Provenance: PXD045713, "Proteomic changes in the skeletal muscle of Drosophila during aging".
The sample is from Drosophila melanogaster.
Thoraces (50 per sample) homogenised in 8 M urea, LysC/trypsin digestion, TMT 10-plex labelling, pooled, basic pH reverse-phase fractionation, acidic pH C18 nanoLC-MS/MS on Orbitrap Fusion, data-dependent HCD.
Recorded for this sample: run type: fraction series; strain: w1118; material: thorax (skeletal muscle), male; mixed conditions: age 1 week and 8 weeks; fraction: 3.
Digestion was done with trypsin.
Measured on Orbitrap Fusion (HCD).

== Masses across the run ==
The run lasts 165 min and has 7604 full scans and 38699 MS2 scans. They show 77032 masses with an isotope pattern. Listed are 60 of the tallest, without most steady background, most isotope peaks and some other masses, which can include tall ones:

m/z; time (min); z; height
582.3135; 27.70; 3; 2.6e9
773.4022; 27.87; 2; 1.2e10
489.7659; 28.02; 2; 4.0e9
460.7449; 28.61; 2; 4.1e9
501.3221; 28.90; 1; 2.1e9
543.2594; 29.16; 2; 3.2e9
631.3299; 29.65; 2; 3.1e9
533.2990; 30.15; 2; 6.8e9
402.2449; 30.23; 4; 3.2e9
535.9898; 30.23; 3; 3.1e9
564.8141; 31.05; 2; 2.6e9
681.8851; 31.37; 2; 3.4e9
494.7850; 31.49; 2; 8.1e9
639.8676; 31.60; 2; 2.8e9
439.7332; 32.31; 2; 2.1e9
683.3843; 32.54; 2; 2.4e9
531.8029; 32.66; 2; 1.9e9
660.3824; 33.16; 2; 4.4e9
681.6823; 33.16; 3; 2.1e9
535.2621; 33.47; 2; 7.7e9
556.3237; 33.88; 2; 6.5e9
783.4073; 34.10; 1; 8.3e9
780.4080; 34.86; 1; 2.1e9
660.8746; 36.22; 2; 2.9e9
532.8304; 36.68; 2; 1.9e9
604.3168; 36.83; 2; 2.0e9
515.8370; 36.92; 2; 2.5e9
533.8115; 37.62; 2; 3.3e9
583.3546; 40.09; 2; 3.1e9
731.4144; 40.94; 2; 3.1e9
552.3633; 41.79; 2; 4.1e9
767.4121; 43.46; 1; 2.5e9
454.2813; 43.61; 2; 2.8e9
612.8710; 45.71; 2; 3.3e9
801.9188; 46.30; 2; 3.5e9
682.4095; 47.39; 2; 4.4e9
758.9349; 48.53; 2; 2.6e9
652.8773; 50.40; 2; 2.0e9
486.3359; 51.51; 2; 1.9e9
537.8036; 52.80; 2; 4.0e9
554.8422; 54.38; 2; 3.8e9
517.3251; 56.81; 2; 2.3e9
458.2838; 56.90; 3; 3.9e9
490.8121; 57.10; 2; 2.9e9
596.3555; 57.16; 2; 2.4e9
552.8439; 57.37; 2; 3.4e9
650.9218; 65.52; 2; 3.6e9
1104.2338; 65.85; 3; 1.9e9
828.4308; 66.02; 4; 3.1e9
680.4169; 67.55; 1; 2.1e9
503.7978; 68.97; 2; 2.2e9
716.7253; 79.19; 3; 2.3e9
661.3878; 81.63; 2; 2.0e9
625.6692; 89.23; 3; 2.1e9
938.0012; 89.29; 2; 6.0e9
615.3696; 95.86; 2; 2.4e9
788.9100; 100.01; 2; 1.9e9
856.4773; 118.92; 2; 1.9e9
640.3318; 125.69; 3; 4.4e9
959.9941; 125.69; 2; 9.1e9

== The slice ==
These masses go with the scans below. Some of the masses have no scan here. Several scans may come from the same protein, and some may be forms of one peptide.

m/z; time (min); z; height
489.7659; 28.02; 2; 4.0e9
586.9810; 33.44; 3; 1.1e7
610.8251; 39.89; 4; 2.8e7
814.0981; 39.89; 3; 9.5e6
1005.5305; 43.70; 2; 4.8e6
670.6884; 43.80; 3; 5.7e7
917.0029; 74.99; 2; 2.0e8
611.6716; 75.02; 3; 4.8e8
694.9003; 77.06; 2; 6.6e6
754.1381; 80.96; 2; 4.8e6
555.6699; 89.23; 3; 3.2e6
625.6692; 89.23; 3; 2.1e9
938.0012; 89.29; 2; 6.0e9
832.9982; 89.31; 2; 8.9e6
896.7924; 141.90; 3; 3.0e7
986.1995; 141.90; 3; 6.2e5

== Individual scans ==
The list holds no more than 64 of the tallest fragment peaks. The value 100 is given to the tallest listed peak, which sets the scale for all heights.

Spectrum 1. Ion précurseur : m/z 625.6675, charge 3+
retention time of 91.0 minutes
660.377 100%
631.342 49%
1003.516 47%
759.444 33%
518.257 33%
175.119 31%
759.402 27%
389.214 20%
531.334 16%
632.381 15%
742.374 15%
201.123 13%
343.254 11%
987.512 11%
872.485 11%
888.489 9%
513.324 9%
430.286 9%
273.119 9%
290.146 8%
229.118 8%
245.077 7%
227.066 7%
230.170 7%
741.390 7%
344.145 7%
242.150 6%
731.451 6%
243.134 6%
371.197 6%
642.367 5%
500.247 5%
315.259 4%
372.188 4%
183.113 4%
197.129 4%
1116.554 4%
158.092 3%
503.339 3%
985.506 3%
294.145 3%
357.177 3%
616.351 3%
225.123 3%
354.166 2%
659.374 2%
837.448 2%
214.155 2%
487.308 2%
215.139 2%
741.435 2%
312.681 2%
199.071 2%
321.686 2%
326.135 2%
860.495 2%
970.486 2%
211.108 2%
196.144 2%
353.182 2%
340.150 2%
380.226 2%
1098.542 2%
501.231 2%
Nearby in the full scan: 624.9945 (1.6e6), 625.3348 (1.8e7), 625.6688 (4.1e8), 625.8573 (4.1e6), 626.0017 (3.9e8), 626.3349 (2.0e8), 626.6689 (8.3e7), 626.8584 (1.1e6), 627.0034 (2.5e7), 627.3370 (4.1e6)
Proposed peptide: [TMT6plex]-LSTEVEDLQLEVDR (confident)
Protein: Myosin heavy chain, muscle (Mhc, P05661)
Marked peaks: y1 +R (175.119), y2 +D (290.146), y3 +V (389.214), y4 +E (518.257), y5 +L (631.342), y6 +Q (759.402), y7 +L (872.485), y8 +D (987.512), y9 +E (1116.554), b1 +[TMT6plex]-L (343.254), b2 +S (430.286), b3 +T (531.334), b4 +E (660.377), b5 +V (759.444), b6 +E (888.489), b7 +D (1003.516), y1-NH3 (158.092), y2-NH3 (273.119), y3-NH3 (372.188), y4-H2O (500.247), y4-NH3 (501.231), y6-H2O (741.390), y6-NH3 (742.374), y8-NH3 (970.486), y9-H2O (1098.542), b3-H2O (513.324), b4-H2O (642.367), b5-H2O (741.435), b7-H2O (985.506), a1 (315.259), a3 (503.339), a4 (632.381), a5 (731.451), a6 (860.495), internal EV-CO (201.123), internal EV-H2O (211.108), internal LQ-CO (214.155), internal LE-CO (215.139), internal LE-H2O (225.123), internal ED-H2O (227.066), internal EV (229.118), internal LQ (242.150), internal LE (243.134), internal ED (245.077), internal VED-H2O (326.135), internal VED (344.145), internal DLQ (357.177), cleaved tag (230.170)

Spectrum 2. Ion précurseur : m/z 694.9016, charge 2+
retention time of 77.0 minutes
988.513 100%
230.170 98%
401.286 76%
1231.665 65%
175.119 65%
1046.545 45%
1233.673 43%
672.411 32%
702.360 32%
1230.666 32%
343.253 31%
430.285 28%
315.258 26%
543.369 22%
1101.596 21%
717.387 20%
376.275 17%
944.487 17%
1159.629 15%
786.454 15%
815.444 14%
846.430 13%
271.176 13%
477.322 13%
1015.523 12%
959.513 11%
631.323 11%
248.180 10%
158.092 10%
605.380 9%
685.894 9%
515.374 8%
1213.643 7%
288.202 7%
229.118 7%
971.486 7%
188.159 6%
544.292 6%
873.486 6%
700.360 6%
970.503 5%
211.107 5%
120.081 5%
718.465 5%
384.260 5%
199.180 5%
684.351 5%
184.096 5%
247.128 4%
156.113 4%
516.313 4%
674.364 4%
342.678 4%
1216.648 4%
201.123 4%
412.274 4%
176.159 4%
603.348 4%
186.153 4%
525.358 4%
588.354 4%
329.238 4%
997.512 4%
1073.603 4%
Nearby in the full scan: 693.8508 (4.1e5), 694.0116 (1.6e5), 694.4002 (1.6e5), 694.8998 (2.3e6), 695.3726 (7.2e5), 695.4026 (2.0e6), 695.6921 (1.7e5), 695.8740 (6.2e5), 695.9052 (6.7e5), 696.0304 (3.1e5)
Proposed peptide: [TMT6plex]-LSIENSDLLR (confident)
Protein: Myosin heavy chain, muscle (Mhc, P05661)
Marked peaks: y1 +R (175.119), y2 +L (288.202), y3 +L (401.286), y4 +D (516.313), y5 +S (603.348), y6 +N (717.387), y7 +E (846.430), y8 +I (959.513), y9 +S (1046.545), b1 +[TMT6plex]-L (343.253), b2 +S (430.285), b3 +I (543.369), b4 +E (672.411), b5 +N (786.454), b6 +S (873.486), b7 +D (988.513), b8 +L (1101.596), y1-NH3 (158.092), y2-NH3 (271.176), y3-NH3 (384.260), y6-NH3 (700.360), b2-H2O (412.274), b3-H2O (525.358), b7-H2O (970.503), b7-NH3 (971.486), a1 (315.258), a3 (515.374), a8 (1073.603), precursor-H2O²⁺ (685.894), internal SI (201.123), internal DL (229.118), cleaved tag (230.170)

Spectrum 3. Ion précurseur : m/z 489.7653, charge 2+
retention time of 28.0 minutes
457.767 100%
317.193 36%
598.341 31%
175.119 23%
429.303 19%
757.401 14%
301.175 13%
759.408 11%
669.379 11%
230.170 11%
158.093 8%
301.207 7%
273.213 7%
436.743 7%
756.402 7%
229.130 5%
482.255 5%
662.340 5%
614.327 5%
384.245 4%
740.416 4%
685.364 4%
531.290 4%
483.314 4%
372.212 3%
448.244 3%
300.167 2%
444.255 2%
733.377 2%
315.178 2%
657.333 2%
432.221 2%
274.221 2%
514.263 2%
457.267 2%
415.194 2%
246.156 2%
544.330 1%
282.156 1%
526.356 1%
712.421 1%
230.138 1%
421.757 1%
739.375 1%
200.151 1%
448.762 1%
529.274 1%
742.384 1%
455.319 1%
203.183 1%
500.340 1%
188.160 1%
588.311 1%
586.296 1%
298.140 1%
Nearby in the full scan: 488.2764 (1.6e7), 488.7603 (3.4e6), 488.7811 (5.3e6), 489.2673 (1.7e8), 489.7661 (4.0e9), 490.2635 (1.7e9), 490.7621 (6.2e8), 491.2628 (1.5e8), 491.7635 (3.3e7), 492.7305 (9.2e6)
Proposed peptide: [TMT6plex]-AM[Oxidation]VDAAR (confident)
Protein: Myosin heavy chain, muscle (Mhc, P05661)
Marked peaks: y1 +R (175.119), y2 +A (246.156), y3 +A (317.193), y4 +D (432.221), y5 +V (531.290), b1 +[TMT6plex]-A (301.207), b2 +M[Oxidation] (448.244), b4 +VD (662.340), b5 +A (733.377), y1-NH3 (158.093), y2-NH3 (229.130), y3-NH3 (300.167), y4-NH3 (415.194), y5-NH3 (514.263), y6-CH4SO (614.327), b2-CH4SO (384.245), b3-CH4SO (483.314), b4-CH4SO (598.341), b5-CH4SO (669.379), b6-CH4SO (740.416), a1 (273.213), precursor-CH4SO²⁺ (457.767), cleaved tag (230.170)

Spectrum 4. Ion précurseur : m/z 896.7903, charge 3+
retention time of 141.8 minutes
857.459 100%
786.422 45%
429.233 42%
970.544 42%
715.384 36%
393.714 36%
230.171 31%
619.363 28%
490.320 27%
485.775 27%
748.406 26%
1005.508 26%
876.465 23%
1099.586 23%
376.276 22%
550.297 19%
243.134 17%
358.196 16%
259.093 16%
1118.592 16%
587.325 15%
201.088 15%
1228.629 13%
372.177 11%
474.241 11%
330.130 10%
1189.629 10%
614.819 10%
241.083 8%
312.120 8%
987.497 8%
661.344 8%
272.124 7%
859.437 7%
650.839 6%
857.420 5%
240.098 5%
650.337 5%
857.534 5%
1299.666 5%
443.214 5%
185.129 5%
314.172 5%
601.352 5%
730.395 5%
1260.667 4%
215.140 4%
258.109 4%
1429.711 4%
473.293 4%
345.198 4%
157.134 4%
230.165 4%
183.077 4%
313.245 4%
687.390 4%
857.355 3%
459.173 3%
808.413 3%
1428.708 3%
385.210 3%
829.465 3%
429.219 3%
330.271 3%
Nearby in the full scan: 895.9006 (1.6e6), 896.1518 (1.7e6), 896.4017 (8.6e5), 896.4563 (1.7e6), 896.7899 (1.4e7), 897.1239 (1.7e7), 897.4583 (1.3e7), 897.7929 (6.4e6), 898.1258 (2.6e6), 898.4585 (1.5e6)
Proposed peptide: [TMT6plex]-DELQAALEEAEAALEQEENK[TMT6plex] (confident)
Protein: Myosin heavy chain, muscle (Mhc, P05661)
Marked peaks: y1 +K[TMT6plex] (376.276), y2 +N (490.320), y3 +E (619.363), y4 +E (748.406), y5 +Q (876.465), y6 +E (1005.508), y7 +L (1118.592), y8 +A (1189.629), y9 +A (1260.667), y16²⁺ (987.497), b1 +[TMT6plex]-D (345.198), b2 +E (474.241), b3 +L (587.325), b4 +Q (715.384), b5 +A (786.422), b6 +A (857.459), b7 +L (970.544), b8 +E (1099.586), b9 +E (1228.629), b10 +A (1299.666), b11 +E (1428.708), y2-NH3 (473.293), y3-H2O (601.352), y4-H2O (730.395), y5-NH3 (859.437), a4 (687.390), a6 (829.465), internal AL-CO (157.134), internal EA-H2O (183.077), internal AL (185.129), internal EA (201.088), internal EL-CO (215.140), internal EQ-H2O (240.098), internal EE-H2O (241.083), internal EL (243.134), internal EQ (258.109), internal EE (259.093), internal AEA (272.124), internal EEA-H2O (312.120), internal ALE (314.172), internal EEA (330.130), internal LEE (372.177), internal AALE (385.210), internal ALEE (443.214), internal EEAE (459.173), cleaved tag (230.171), b11 M+1 (1429.711)

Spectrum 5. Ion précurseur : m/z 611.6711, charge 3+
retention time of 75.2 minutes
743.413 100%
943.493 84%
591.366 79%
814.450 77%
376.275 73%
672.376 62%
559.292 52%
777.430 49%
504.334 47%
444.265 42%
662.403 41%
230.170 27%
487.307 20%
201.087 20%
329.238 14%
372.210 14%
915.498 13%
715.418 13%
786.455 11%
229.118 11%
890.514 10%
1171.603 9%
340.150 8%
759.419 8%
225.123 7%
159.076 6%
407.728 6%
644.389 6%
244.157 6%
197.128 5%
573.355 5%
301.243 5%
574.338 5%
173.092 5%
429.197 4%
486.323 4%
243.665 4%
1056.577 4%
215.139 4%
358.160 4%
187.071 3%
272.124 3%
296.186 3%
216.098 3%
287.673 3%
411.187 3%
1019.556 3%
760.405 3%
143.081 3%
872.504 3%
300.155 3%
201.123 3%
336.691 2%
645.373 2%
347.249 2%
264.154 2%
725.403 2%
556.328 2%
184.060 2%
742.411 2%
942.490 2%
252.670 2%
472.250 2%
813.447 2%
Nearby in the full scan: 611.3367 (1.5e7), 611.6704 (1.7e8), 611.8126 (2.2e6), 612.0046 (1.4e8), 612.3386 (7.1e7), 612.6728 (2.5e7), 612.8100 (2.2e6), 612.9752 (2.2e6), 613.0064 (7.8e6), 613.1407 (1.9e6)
Proposed peptide: [TMT6plex]-VDDLAAELDASQK[TMT6plex] (confident)
Protein: Myosin heavy chain, muscle (Mhc, P05661)
Marked peaks: y1 +K[TMT6plex] (376.275), y2 +Q (504.334), y2²⁺ (252.670), y3 +S (591.366), y3²⁺ (296.186), y4 +A (662.403), y5 +D (777.430), y6 +L (890.514), y7 +E (1019.556), b1 +[TMT6plex]-V (329.238), b2 +D (444.265), b3 +D (559.292), b4 +L (672.376), b5 +A (743.413), b6 +A (814.450), b7 +E (943.493), b8 +L (1056.577), b9 +D (1171.603), y2-H2O (486.323), y2-NH3 (487.307), y2-NH3²⁺ (244.157), y3-H2O (573.355), y3-NH3 (574.338), y3-NH3²⁺ (287.673), y4-H2O (644.389), y4-NH3 (645.373), y5-H2O (759.419), y5-NH3 (760.405), y6-H2O (872.504), b5-H2O (725.403), a1 (301.243), a5 (715.418), a6 (786.455), a7 (915.498), internal AA (143.081), internal AS (159.076), internal AE-CO (173.092), internal DA (187.071), internal AE (201.087), internal DL-CO (201.123), internal SQ (216.098), internal DL (229.118), internal AAE (272.124), internal DLA (300.155), internal ELD-H2O (340.150), internal ELD (358.160), internal AELD (429.197), cleaved tag (230.170)

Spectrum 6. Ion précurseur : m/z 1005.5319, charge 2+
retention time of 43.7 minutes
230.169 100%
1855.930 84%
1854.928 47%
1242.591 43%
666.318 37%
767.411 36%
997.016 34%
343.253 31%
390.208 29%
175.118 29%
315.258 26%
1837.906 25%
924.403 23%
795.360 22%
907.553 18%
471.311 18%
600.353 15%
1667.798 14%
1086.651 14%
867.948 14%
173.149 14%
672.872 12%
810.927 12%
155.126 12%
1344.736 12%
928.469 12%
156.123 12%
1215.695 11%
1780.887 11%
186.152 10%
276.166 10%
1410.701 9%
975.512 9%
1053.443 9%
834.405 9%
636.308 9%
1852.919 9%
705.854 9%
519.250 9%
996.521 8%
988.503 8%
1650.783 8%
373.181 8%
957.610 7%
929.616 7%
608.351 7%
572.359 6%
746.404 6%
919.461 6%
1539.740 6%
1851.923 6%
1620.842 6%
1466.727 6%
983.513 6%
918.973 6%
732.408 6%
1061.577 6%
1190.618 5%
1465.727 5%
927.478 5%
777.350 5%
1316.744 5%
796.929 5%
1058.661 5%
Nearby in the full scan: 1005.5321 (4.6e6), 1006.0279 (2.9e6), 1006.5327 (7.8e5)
Proposed peptide: [TMT6plex]-IQEK[TMT6plex]EEEFENTR (confident)
Protein: Myosin heavy chain, muscle (Mhc, P05661)
Marked peaks: y1 +R (175.118), y2 +T (276.166), y3 +N (390.208), y4 +E (519.250), y5 +F (666.318), y6 +E (795.360), y7 +E (924.403), y8 +E (1053.443), y9 +K[TMT6plex] (1410.701), y9²⁺ (705.854), y10 +E (1539.740), y11 +Q (1667.798), y11²⁺ (834.405), b1 +[TMT6plex]-I (343.253), b2 +Q (471.311), b3 +E (600.353), b4 +K[TMT6plex] (957.610), b5 +E (1086.651), b6 +E (1215.695), b6²⁺ (608.351), b7 +E (1344.736), b7²⁺ (672.872), b8²⁺ +F (746.404), b9 +E (1620.842), b9²⁺ (810.927), b10²⁺ +N (867.948), y3-NH3 (373.181), y6-H2O (777.350), y11-NH3 (1650.783), a1 (315.258), a3 (572.359), a4 (929.616), a5 (1058.661), a7 (1316.744), precursor-H2O²⁺ (996.521), precursor-NH3²⁺ (997.016), cleaved tag (230.169)

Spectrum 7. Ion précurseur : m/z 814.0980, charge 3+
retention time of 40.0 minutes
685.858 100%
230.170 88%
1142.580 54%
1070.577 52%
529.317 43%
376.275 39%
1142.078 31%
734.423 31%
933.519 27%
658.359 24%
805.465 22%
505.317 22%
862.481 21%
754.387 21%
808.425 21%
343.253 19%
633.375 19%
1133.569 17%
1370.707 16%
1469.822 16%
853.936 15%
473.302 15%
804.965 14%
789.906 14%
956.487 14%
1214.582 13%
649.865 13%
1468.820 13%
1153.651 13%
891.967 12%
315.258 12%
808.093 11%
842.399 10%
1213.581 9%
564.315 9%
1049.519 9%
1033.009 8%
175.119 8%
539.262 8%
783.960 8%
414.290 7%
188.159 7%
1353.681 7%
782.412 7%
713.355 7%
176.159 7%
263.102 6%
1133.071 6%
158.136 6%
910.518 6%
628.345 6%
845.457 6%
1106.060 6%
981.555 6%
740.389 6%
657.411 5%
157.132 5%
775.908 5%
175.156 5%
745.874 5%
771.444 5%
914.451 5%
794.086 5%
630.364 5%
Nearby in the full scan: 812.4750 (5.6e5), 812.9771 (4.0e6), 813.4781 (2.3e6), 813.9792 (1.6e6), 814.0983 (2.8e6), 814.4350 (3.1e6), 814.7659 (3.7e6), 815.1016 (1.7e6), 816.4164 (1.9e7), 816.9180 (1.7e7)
Proposed peptide: [TMT6plex]-LADELRAEQDHAQTQEK[TMT6plex] (confident)
Protein: Myosin heavy chain, muscle (Mhc, P05661)
Marked peaks: y1 +K[TMT6plex] (376.275), y2 +E (505.317), y3 +Q (633.375), y4 +T (734.423), y5 +Q (862.481), y6 +A (933.519), y7 +H (1070.577), y13²⁺ (891.967), y14²⁺ +E (956.487), y16²⁺ +AD (1049.519), b1 +[TMT6plex]-L (343.253), b2 +A (414.290), b3 +D (529.317), b4 +E (658.359), b5 +L (771.444), b8²⁺ +RAE (564.315), b9²⁺ +Q (628.345), b10 +D (1370.707), b10²⁺ (685.858), b11²⁺ +H (754.387), b12²⁺ +A (789.906), b13²⁺ +Q (853.936), b16²⁺ +TQE (1033.009), y5-NH3 (845.457), b6-NH3 (910.518), b7-NH3 (981.555), b10-NH3 (1353.681), b11-NH3²⁺ (745.874), a1 (315.258), a4 (630.364), precursor-H2O³⁺ (808.093), precursor-NH3³⁺ (808.425), cleaved tag (230.170)

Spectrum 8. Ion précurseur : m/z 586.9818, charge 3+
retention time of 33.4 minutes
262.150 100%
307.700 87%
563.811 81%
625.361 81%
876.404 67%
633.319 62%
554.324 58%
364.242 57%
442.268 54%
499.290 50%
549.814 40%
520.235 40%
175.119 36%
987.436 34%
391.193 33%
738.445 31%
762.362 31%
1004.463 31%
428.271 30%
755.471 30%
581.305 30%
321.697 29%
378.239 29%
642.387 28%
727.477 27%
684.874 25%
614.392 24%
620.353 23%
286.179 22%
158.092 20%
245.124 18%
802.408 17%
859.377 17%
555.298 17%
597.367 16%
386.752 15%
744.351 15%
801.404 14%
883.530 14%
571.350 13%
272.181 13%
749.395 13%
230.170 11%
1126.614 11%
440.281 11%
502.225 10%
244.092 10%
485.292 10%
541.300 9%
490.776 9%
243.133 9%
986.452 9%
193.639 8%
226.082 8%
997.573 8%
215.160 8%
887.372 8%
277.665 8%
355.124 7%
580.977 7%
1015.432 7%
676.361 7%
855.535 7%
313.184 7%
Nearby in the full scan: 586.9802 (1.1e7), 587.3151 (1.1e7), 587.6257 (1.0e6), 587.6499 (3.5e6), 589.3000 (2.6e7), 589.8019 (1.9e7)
Proposed peptide: [TMT6plex]-RANALQNELEESR (confident)
Protein: Myosin heavy chain, muscle (Mhc, P05661)
Marked peaks: y1 +R (175.119), y2 +S (262.150), y3 +E (391.193), y4 +E (520.235), y5 +L (633.319), y6 +E (762.362), y7 +N (876.404), y8 +Q (1004.463), b1²⁺ +[TMT6plex]-R (193.639), b3 +AN (571.350), b3²⁺ (286.179), b4 +A (642.387), b4²⁺ (321.697), b5 +L (755.471), b5²⁺ (378.239), b6 +Q (883.530), b6²⁺ (442.268), b7 +N (997.573), b7²⁺ (499.290), b8 +E (1126.614), b8²⁺ (563.811), b9²⁺ +L (620.353), b10²⁺ +E (684.874), b11²⁺ +E (749.395), y1-NH3 (158.092), y2-NH3 (245.124), y4-H2O (502.225), y6-H2O (744.351), y7-NH3 (859.377), y8-H2O (986.452), y8-NH3 (987.436), b2-NH3 (440.281), b3-NH3 (554.324), b3-NH3²⁺ (277.665), b4-NH3 (625.361), b4-NH3²⁺ (313.184), b5-NH3 (738.445), b7-NH3²⁺ (490.776), b8-NH3²⁺ (555.298), b10-NH3²⁺ (676.361), a4 (614.392), a5 (727.477), a6 (855.535), precursor-H2O³⁺ (580.977), precursor-NH3³⁺ (581.305), internal NE-H2O (226.082), internal EL (243.133), internal NE (244.092), cleaved tag (230.170)

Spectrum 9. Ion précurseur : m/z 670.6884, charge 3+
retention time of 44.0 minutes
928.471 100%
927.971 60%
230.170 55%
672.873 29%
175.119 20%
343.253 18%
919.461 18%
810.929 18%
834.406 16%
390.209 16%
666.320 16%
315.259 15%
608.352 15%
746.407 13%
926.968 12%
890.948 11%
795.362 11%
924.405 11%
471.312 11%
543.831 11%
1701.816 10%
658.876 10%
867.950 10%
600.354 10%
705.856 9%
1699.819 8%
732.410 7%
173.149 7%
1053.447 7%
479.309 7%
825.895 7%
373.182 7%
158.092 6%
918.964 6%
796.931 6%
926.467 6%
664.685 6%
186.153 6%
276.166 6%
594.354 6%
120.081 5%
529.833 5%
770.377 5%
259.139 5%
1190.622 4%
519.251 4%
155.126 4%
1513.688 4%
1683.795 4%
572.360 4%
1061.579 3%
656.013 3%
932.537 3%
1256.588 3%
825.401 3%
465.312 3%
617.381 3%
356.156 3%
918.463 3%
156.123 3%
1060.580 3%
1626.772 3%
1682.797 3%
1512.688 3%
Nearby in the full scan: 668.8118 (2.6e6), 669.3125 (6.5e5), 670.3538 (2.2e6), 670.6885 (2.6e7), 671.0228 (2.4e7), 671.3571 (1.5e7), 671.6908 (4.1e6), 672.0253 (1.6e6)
The same neutral mass as scan 6, at another charge and at about the same time. Recurring here: scan 6's y3, y4, y5, y6, y7, y8, y9²⁺ and y11²⁺.
Proposed peptide: [TMT6plex]-IQEK[TMT6plex]EEEFENTR (confident)
Protein: Myosin heavy chain, muscle (Mhc, P05661)
Marked peaks: y1 +R (175.119), y2 +T (276.166), y3 +N (390.209), y4 +E (519.251), y5 +F (666.320), y6 +E (795.362), y7 +E (924.405), y8 +E (1053.447), y9²⁺ +K[TMT6plex] (705.856), y10²⁺ +E (770.377), y11²⁺ +Q (834.406), b1 +[TMT6plex]-I (343.253), b2 +Q (471.312), b3 +E (600.354), b4²⁺ +K[TMT6plex] (479.309), b5²⁺ +E (543.831), b6²⁺ +E (608.352), b7²⁺ +E (672.873), b8²⁺ +F (746.407), b9²⁺ +E (810.929), b10²⁺ +N (867.950), y1-NH3 (158.092), y2-NH3 (259.139), y3-NH3 (373.182), y11-H2O²⁺ (825.401), y11-NH3²⁺ (825.895), a1 (315.259), a3 (572.360), precursor-H2O³⁺ (664.685), F immonium (120.081), cleaved tag (230.170)

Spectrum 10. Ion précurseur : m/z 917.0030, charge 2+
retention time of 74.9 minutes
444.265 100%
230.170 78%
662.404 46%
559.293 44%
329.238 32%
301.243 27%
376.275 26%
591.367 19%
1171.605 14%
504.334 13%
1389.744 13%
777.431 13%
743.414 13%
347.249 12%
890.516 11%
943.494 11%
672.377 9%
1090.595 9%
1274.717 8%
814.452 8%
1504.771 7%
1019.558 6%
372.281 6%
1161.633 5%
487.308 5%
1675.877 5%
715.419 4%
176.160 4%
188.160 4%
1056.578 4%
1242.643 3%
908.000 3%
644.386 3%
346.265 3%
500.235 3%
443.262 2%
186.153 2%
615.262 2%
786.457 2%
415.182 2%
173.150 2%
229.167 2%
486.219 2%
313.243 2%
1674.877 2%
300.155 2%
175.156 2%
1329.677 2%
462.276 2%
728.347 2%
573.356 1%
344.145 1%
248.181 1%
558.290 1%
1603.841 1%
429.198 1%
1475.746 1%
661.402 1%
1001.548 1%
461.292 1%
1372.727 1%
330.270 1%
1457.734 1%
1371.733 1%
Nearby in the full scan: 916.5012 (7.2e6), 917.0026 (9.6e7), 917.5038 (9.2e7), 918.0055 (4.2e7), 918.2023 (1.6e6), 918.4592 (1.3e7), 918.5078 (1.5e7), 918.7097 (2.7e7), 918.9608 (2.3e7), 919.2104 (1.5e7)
The same neutral mass as scan 5, in a different charge state and at about the same time. Recurring here: that scan's b9, y1, y2, y3, y4, y5, y6 and y7.
Proposed peptide: [TMT6plex]-VDDLAAELDASQK[TMT6plex] (confident)
Protein: Myosin heavy chain, muscle (Mhc, P05661)
Marked peaks: y1 +K[TMT6plex] (376.275), y2 +Q (504.334), y3 +S (591.367), y4 +A (662.404), y5 +D (777.431), y6 +L (890.516), y7 +E (1019.558), y8 +A (1090.595), y9 +A (1161.633), y10 +L (1274.717), y11 +D (1389.744), y12 +D (1504.771), b1 +[TMT6plex]-V (329.238), b2 +D (444.265), b3 +D (559.293), b4 +L (672.377), b5 +A (743.414), b6 +A (814.452), b7 +E (943.494), b8 +L (1056.578), b9 +D (1171.605), b10 +A (1242.643), b11 +S (1329.677), b12 +Q (1457.734), y2-NH3 (487.308), y3-H2O (573.356), y7-H2O (1001.548), y11-H2O (1371.733), y11-NH3 (1372.727), a1 (301.243), a4 (644.386), a5 (715.419), a6 (786.457), precursor-H2O²⁺ (908.000), internal DLA (300.155), internal DDL (344.145), internal DDLA (415.182), internal AELD (429.198), cleaved tag (230.170)

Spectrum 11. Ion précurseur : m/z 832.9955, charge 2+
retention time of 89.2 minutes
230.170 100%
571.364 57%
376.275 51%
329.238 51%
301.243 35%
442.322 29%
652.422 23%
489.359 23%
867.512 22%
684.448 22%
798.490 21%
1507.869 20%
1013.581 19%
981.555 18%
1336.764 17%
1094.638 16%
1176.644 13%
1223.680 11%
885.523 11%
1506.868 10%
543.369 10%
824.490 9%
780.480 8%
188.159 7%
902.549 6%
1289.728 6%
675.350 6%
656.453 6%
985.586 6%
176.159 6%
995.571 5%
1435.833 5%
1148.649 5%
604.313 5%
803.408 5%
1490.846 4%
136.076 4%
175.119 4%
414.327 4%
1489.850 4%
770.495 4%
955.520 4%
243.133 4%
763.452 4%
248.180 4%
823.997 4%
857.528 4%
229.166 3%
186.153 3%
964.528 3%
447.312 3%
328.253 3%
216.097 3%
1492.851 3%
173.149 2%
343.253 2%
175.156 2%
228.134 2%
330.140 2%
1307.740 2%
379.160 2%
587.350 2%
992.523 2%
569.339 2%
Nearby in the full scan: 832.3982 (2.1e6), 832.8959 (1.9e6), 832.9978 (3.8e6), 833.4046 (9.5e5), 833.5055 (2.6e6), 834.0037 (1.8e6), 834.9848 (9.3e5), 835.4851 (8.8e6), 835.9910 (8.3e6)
Proposed peptide: [TMT6plex]-VLELNSQYLK[TMT6plex] (fairly confident)
Protein: RE69804p (Tpr2, Q8IGL2)
Marked peaks: y1 +K[TMT6plex] (376.275), y2 +L (489.359), y3 +Y (652.422), y4 +Q (780.480), y5 +S (867.512), y6 +N (981.555), y7 +L (1094.638), y8 +E (1223.680), y9 +L (1336.764), b1 +[TMT6plex]-V (329.238), b2 +L (442.322), b3 +E (571.364), b4 +L (684.448), b5 +N (798.490), b6 +S (885.523), b7 +Q (1013.581), b8 +Y (1176.644), b9 +L (1289.728), y4-NH3 (763.452), y6-NH3 (964.528), b7-H2O (995.571), a1 (301.243), a2 (414.327), a3 (543.369), a4 (656.453), a5 (770.495), a6 (857.528), a7 (985.586), a8 (1148.649), precursor-H2O²⁺ (823.997), precursor-NH3²⁺ (824.490), internal SQ (216.097), internal LN (228.134), internal LE (243.133), internal NSQ (330.140), internal SQY (379.160), Y immonium (136.076), cleaved tag (230.170)

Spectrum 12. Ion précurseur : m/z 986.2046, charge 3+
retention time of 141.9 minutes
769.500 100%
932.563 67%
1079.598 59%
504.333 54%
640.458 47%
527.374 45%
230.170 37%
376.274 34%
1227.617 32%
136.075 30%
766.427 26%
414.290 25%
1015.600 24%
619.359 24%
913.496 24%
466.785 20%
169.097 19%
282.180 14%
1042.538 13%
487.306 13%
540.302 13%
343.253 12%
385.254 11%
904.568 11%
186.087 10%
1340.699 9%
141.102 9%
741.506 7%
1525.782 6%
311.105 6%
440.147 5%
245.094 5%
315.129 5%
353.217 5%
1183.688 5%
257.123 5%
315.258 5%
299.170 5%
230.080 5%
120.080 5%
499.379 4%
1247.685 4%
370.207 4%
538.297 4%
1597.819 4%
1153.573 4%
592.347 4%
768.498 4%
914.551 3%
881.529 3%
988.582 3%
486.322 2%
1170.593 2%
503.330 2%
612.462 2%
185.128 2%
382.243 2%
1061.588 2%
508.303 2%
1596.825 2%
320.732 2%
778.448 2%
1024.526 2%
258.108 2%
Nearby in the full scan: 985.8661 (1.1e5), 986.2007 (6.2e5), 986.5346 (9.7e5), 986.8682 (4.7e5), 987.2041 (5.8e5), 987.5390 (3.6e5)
Proposed peptide: [TMT6plex]-LAIIEYM[Oxidation]PALAGQLGQEFFDQK[TMT6plex] (confident)
Protein: Serine/threonine-protein phosphatase PP2A 65 kDa regulatory subunit (Pp2A-29B, P36179)
Marked peaks: y1 +K[TMT6plex] (376.274), y2 +Q (504.333), y3 +D (619.359), y4 +F (766.427), y5 +F (913.496), y6 +E (1042.538), y7 +Q (1170.593), y8 +G (1227.617), y9 +L (1340.699), y11 +GQ (1525.782), y12 +A (1596.825), b1 +[TMT6plex]-L (343.253), b2 +A (414.290), b3 +I (527.374), b4 +I (640.458), b5 +E (769.500), b6 +Y (932.563), b7 +M[Oxidation] (1079.598), b9 +PA (1247.685), y2-H2O (486.322), y2-NH3 (487.306), y6-H2O (1024.526), y7-NH3 (1153.573), b6-H2O (914.551), b7-CH4SO (1015.600), b7-H2O (1061.588), b9-CH4SO (1183.688), a1 (315.258), a3 (499.379), a4 (612.462), a5 (741.506), a6 (904.568), internal PA-CO (141.102), internal PA (169.097), internal AI (185.128), internal GQ (186.087), internal M[Oxidation]P (245.094), internal AGQ (257.123), internal QE (258.108), internal PAL (282.180), internal GQL (299.170), internal YM[Oxidation] (311.105), internal GQE (315.129), internal PALA (353.217), internal LAGQ (370.207), internal EYM[Oxidation] (440.147), internal PALAGQ (538.297), F immonium (120.080), Y immonium (136.075), cleaved tag (230.170)

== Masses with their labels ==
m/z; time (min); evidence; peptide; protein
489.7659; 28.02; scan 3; [TMT6plex]-AM[Oxidation]VDAAR; Mhc
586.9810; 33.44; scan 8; [TMT6plex]-RANALQNELEESR; Mhc
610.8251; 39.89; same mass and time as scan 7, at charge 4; [TMT6plex]-LADELRAEQDHAQTQEK[TMT6plex]; Mhc
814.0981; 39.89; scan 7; [TMT6plex]-LADELRAEQDHAQTQEK[TMT6plex]; Mhc
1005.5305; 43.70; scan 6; [TMT6plex]-IQEK[TMT6plex]EEEFENTR; Mhc
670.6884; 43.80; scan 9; [TMT6plex]-IQEK[TMT6plex]EEEFENTR; Mhc
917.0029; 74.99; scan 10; [TMT6plex]-VDDLAAELDASQK[TMT6plex]; Mhc
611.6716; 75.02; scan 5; [TMT6plex]-VDDLAAELDASQK[TMT6plex]; Mhc
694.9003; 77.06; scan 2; [TMT6plex]-LSIENSDLLR; Mhc
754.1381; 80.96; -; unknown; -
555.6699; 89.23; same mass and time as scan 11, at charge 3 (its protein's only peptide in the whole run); [TMT6plex]-VLELNSQYLK[TMT6plex]; Tpr2 (rests on one peptide)
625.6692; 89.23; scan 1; [TMT6plex]-LSTEVEDLQLEVDR; Mhc
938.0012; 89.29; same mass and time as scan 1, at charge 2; [TMT6plex]-LSTEVEDLQLEVDR; Mhc
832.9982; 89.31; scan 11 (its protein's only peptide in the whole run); [TMT6plex]-VLELNSQYLK[TMT6plex]; Tpr2 (rests on one peptide)
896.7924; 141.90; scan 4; [TMT6plex]-DELQAALEEAEAALEQEENK[TMT6plex]; Mhc
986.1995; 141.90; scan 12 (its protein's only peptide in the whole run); [TMT6plex]-LAIIEYM[Oxidation]PALAGQLGQEFFDQK[TMT6plex]; Pp2A-29B (rests on one peptide)

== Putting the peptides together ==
- Scans 1, 2, 3, 4, 5, 6, 7, 8, 9 and 10: 8 peptides of Myosin heavy chain, muscle (Mhc, P05661). These scans cover residues 1279-1288, 1420-1433, 1459-1471, 1537-1556, 1575-1586, 1676-1688 and 1757-1780 of its 1962 residues.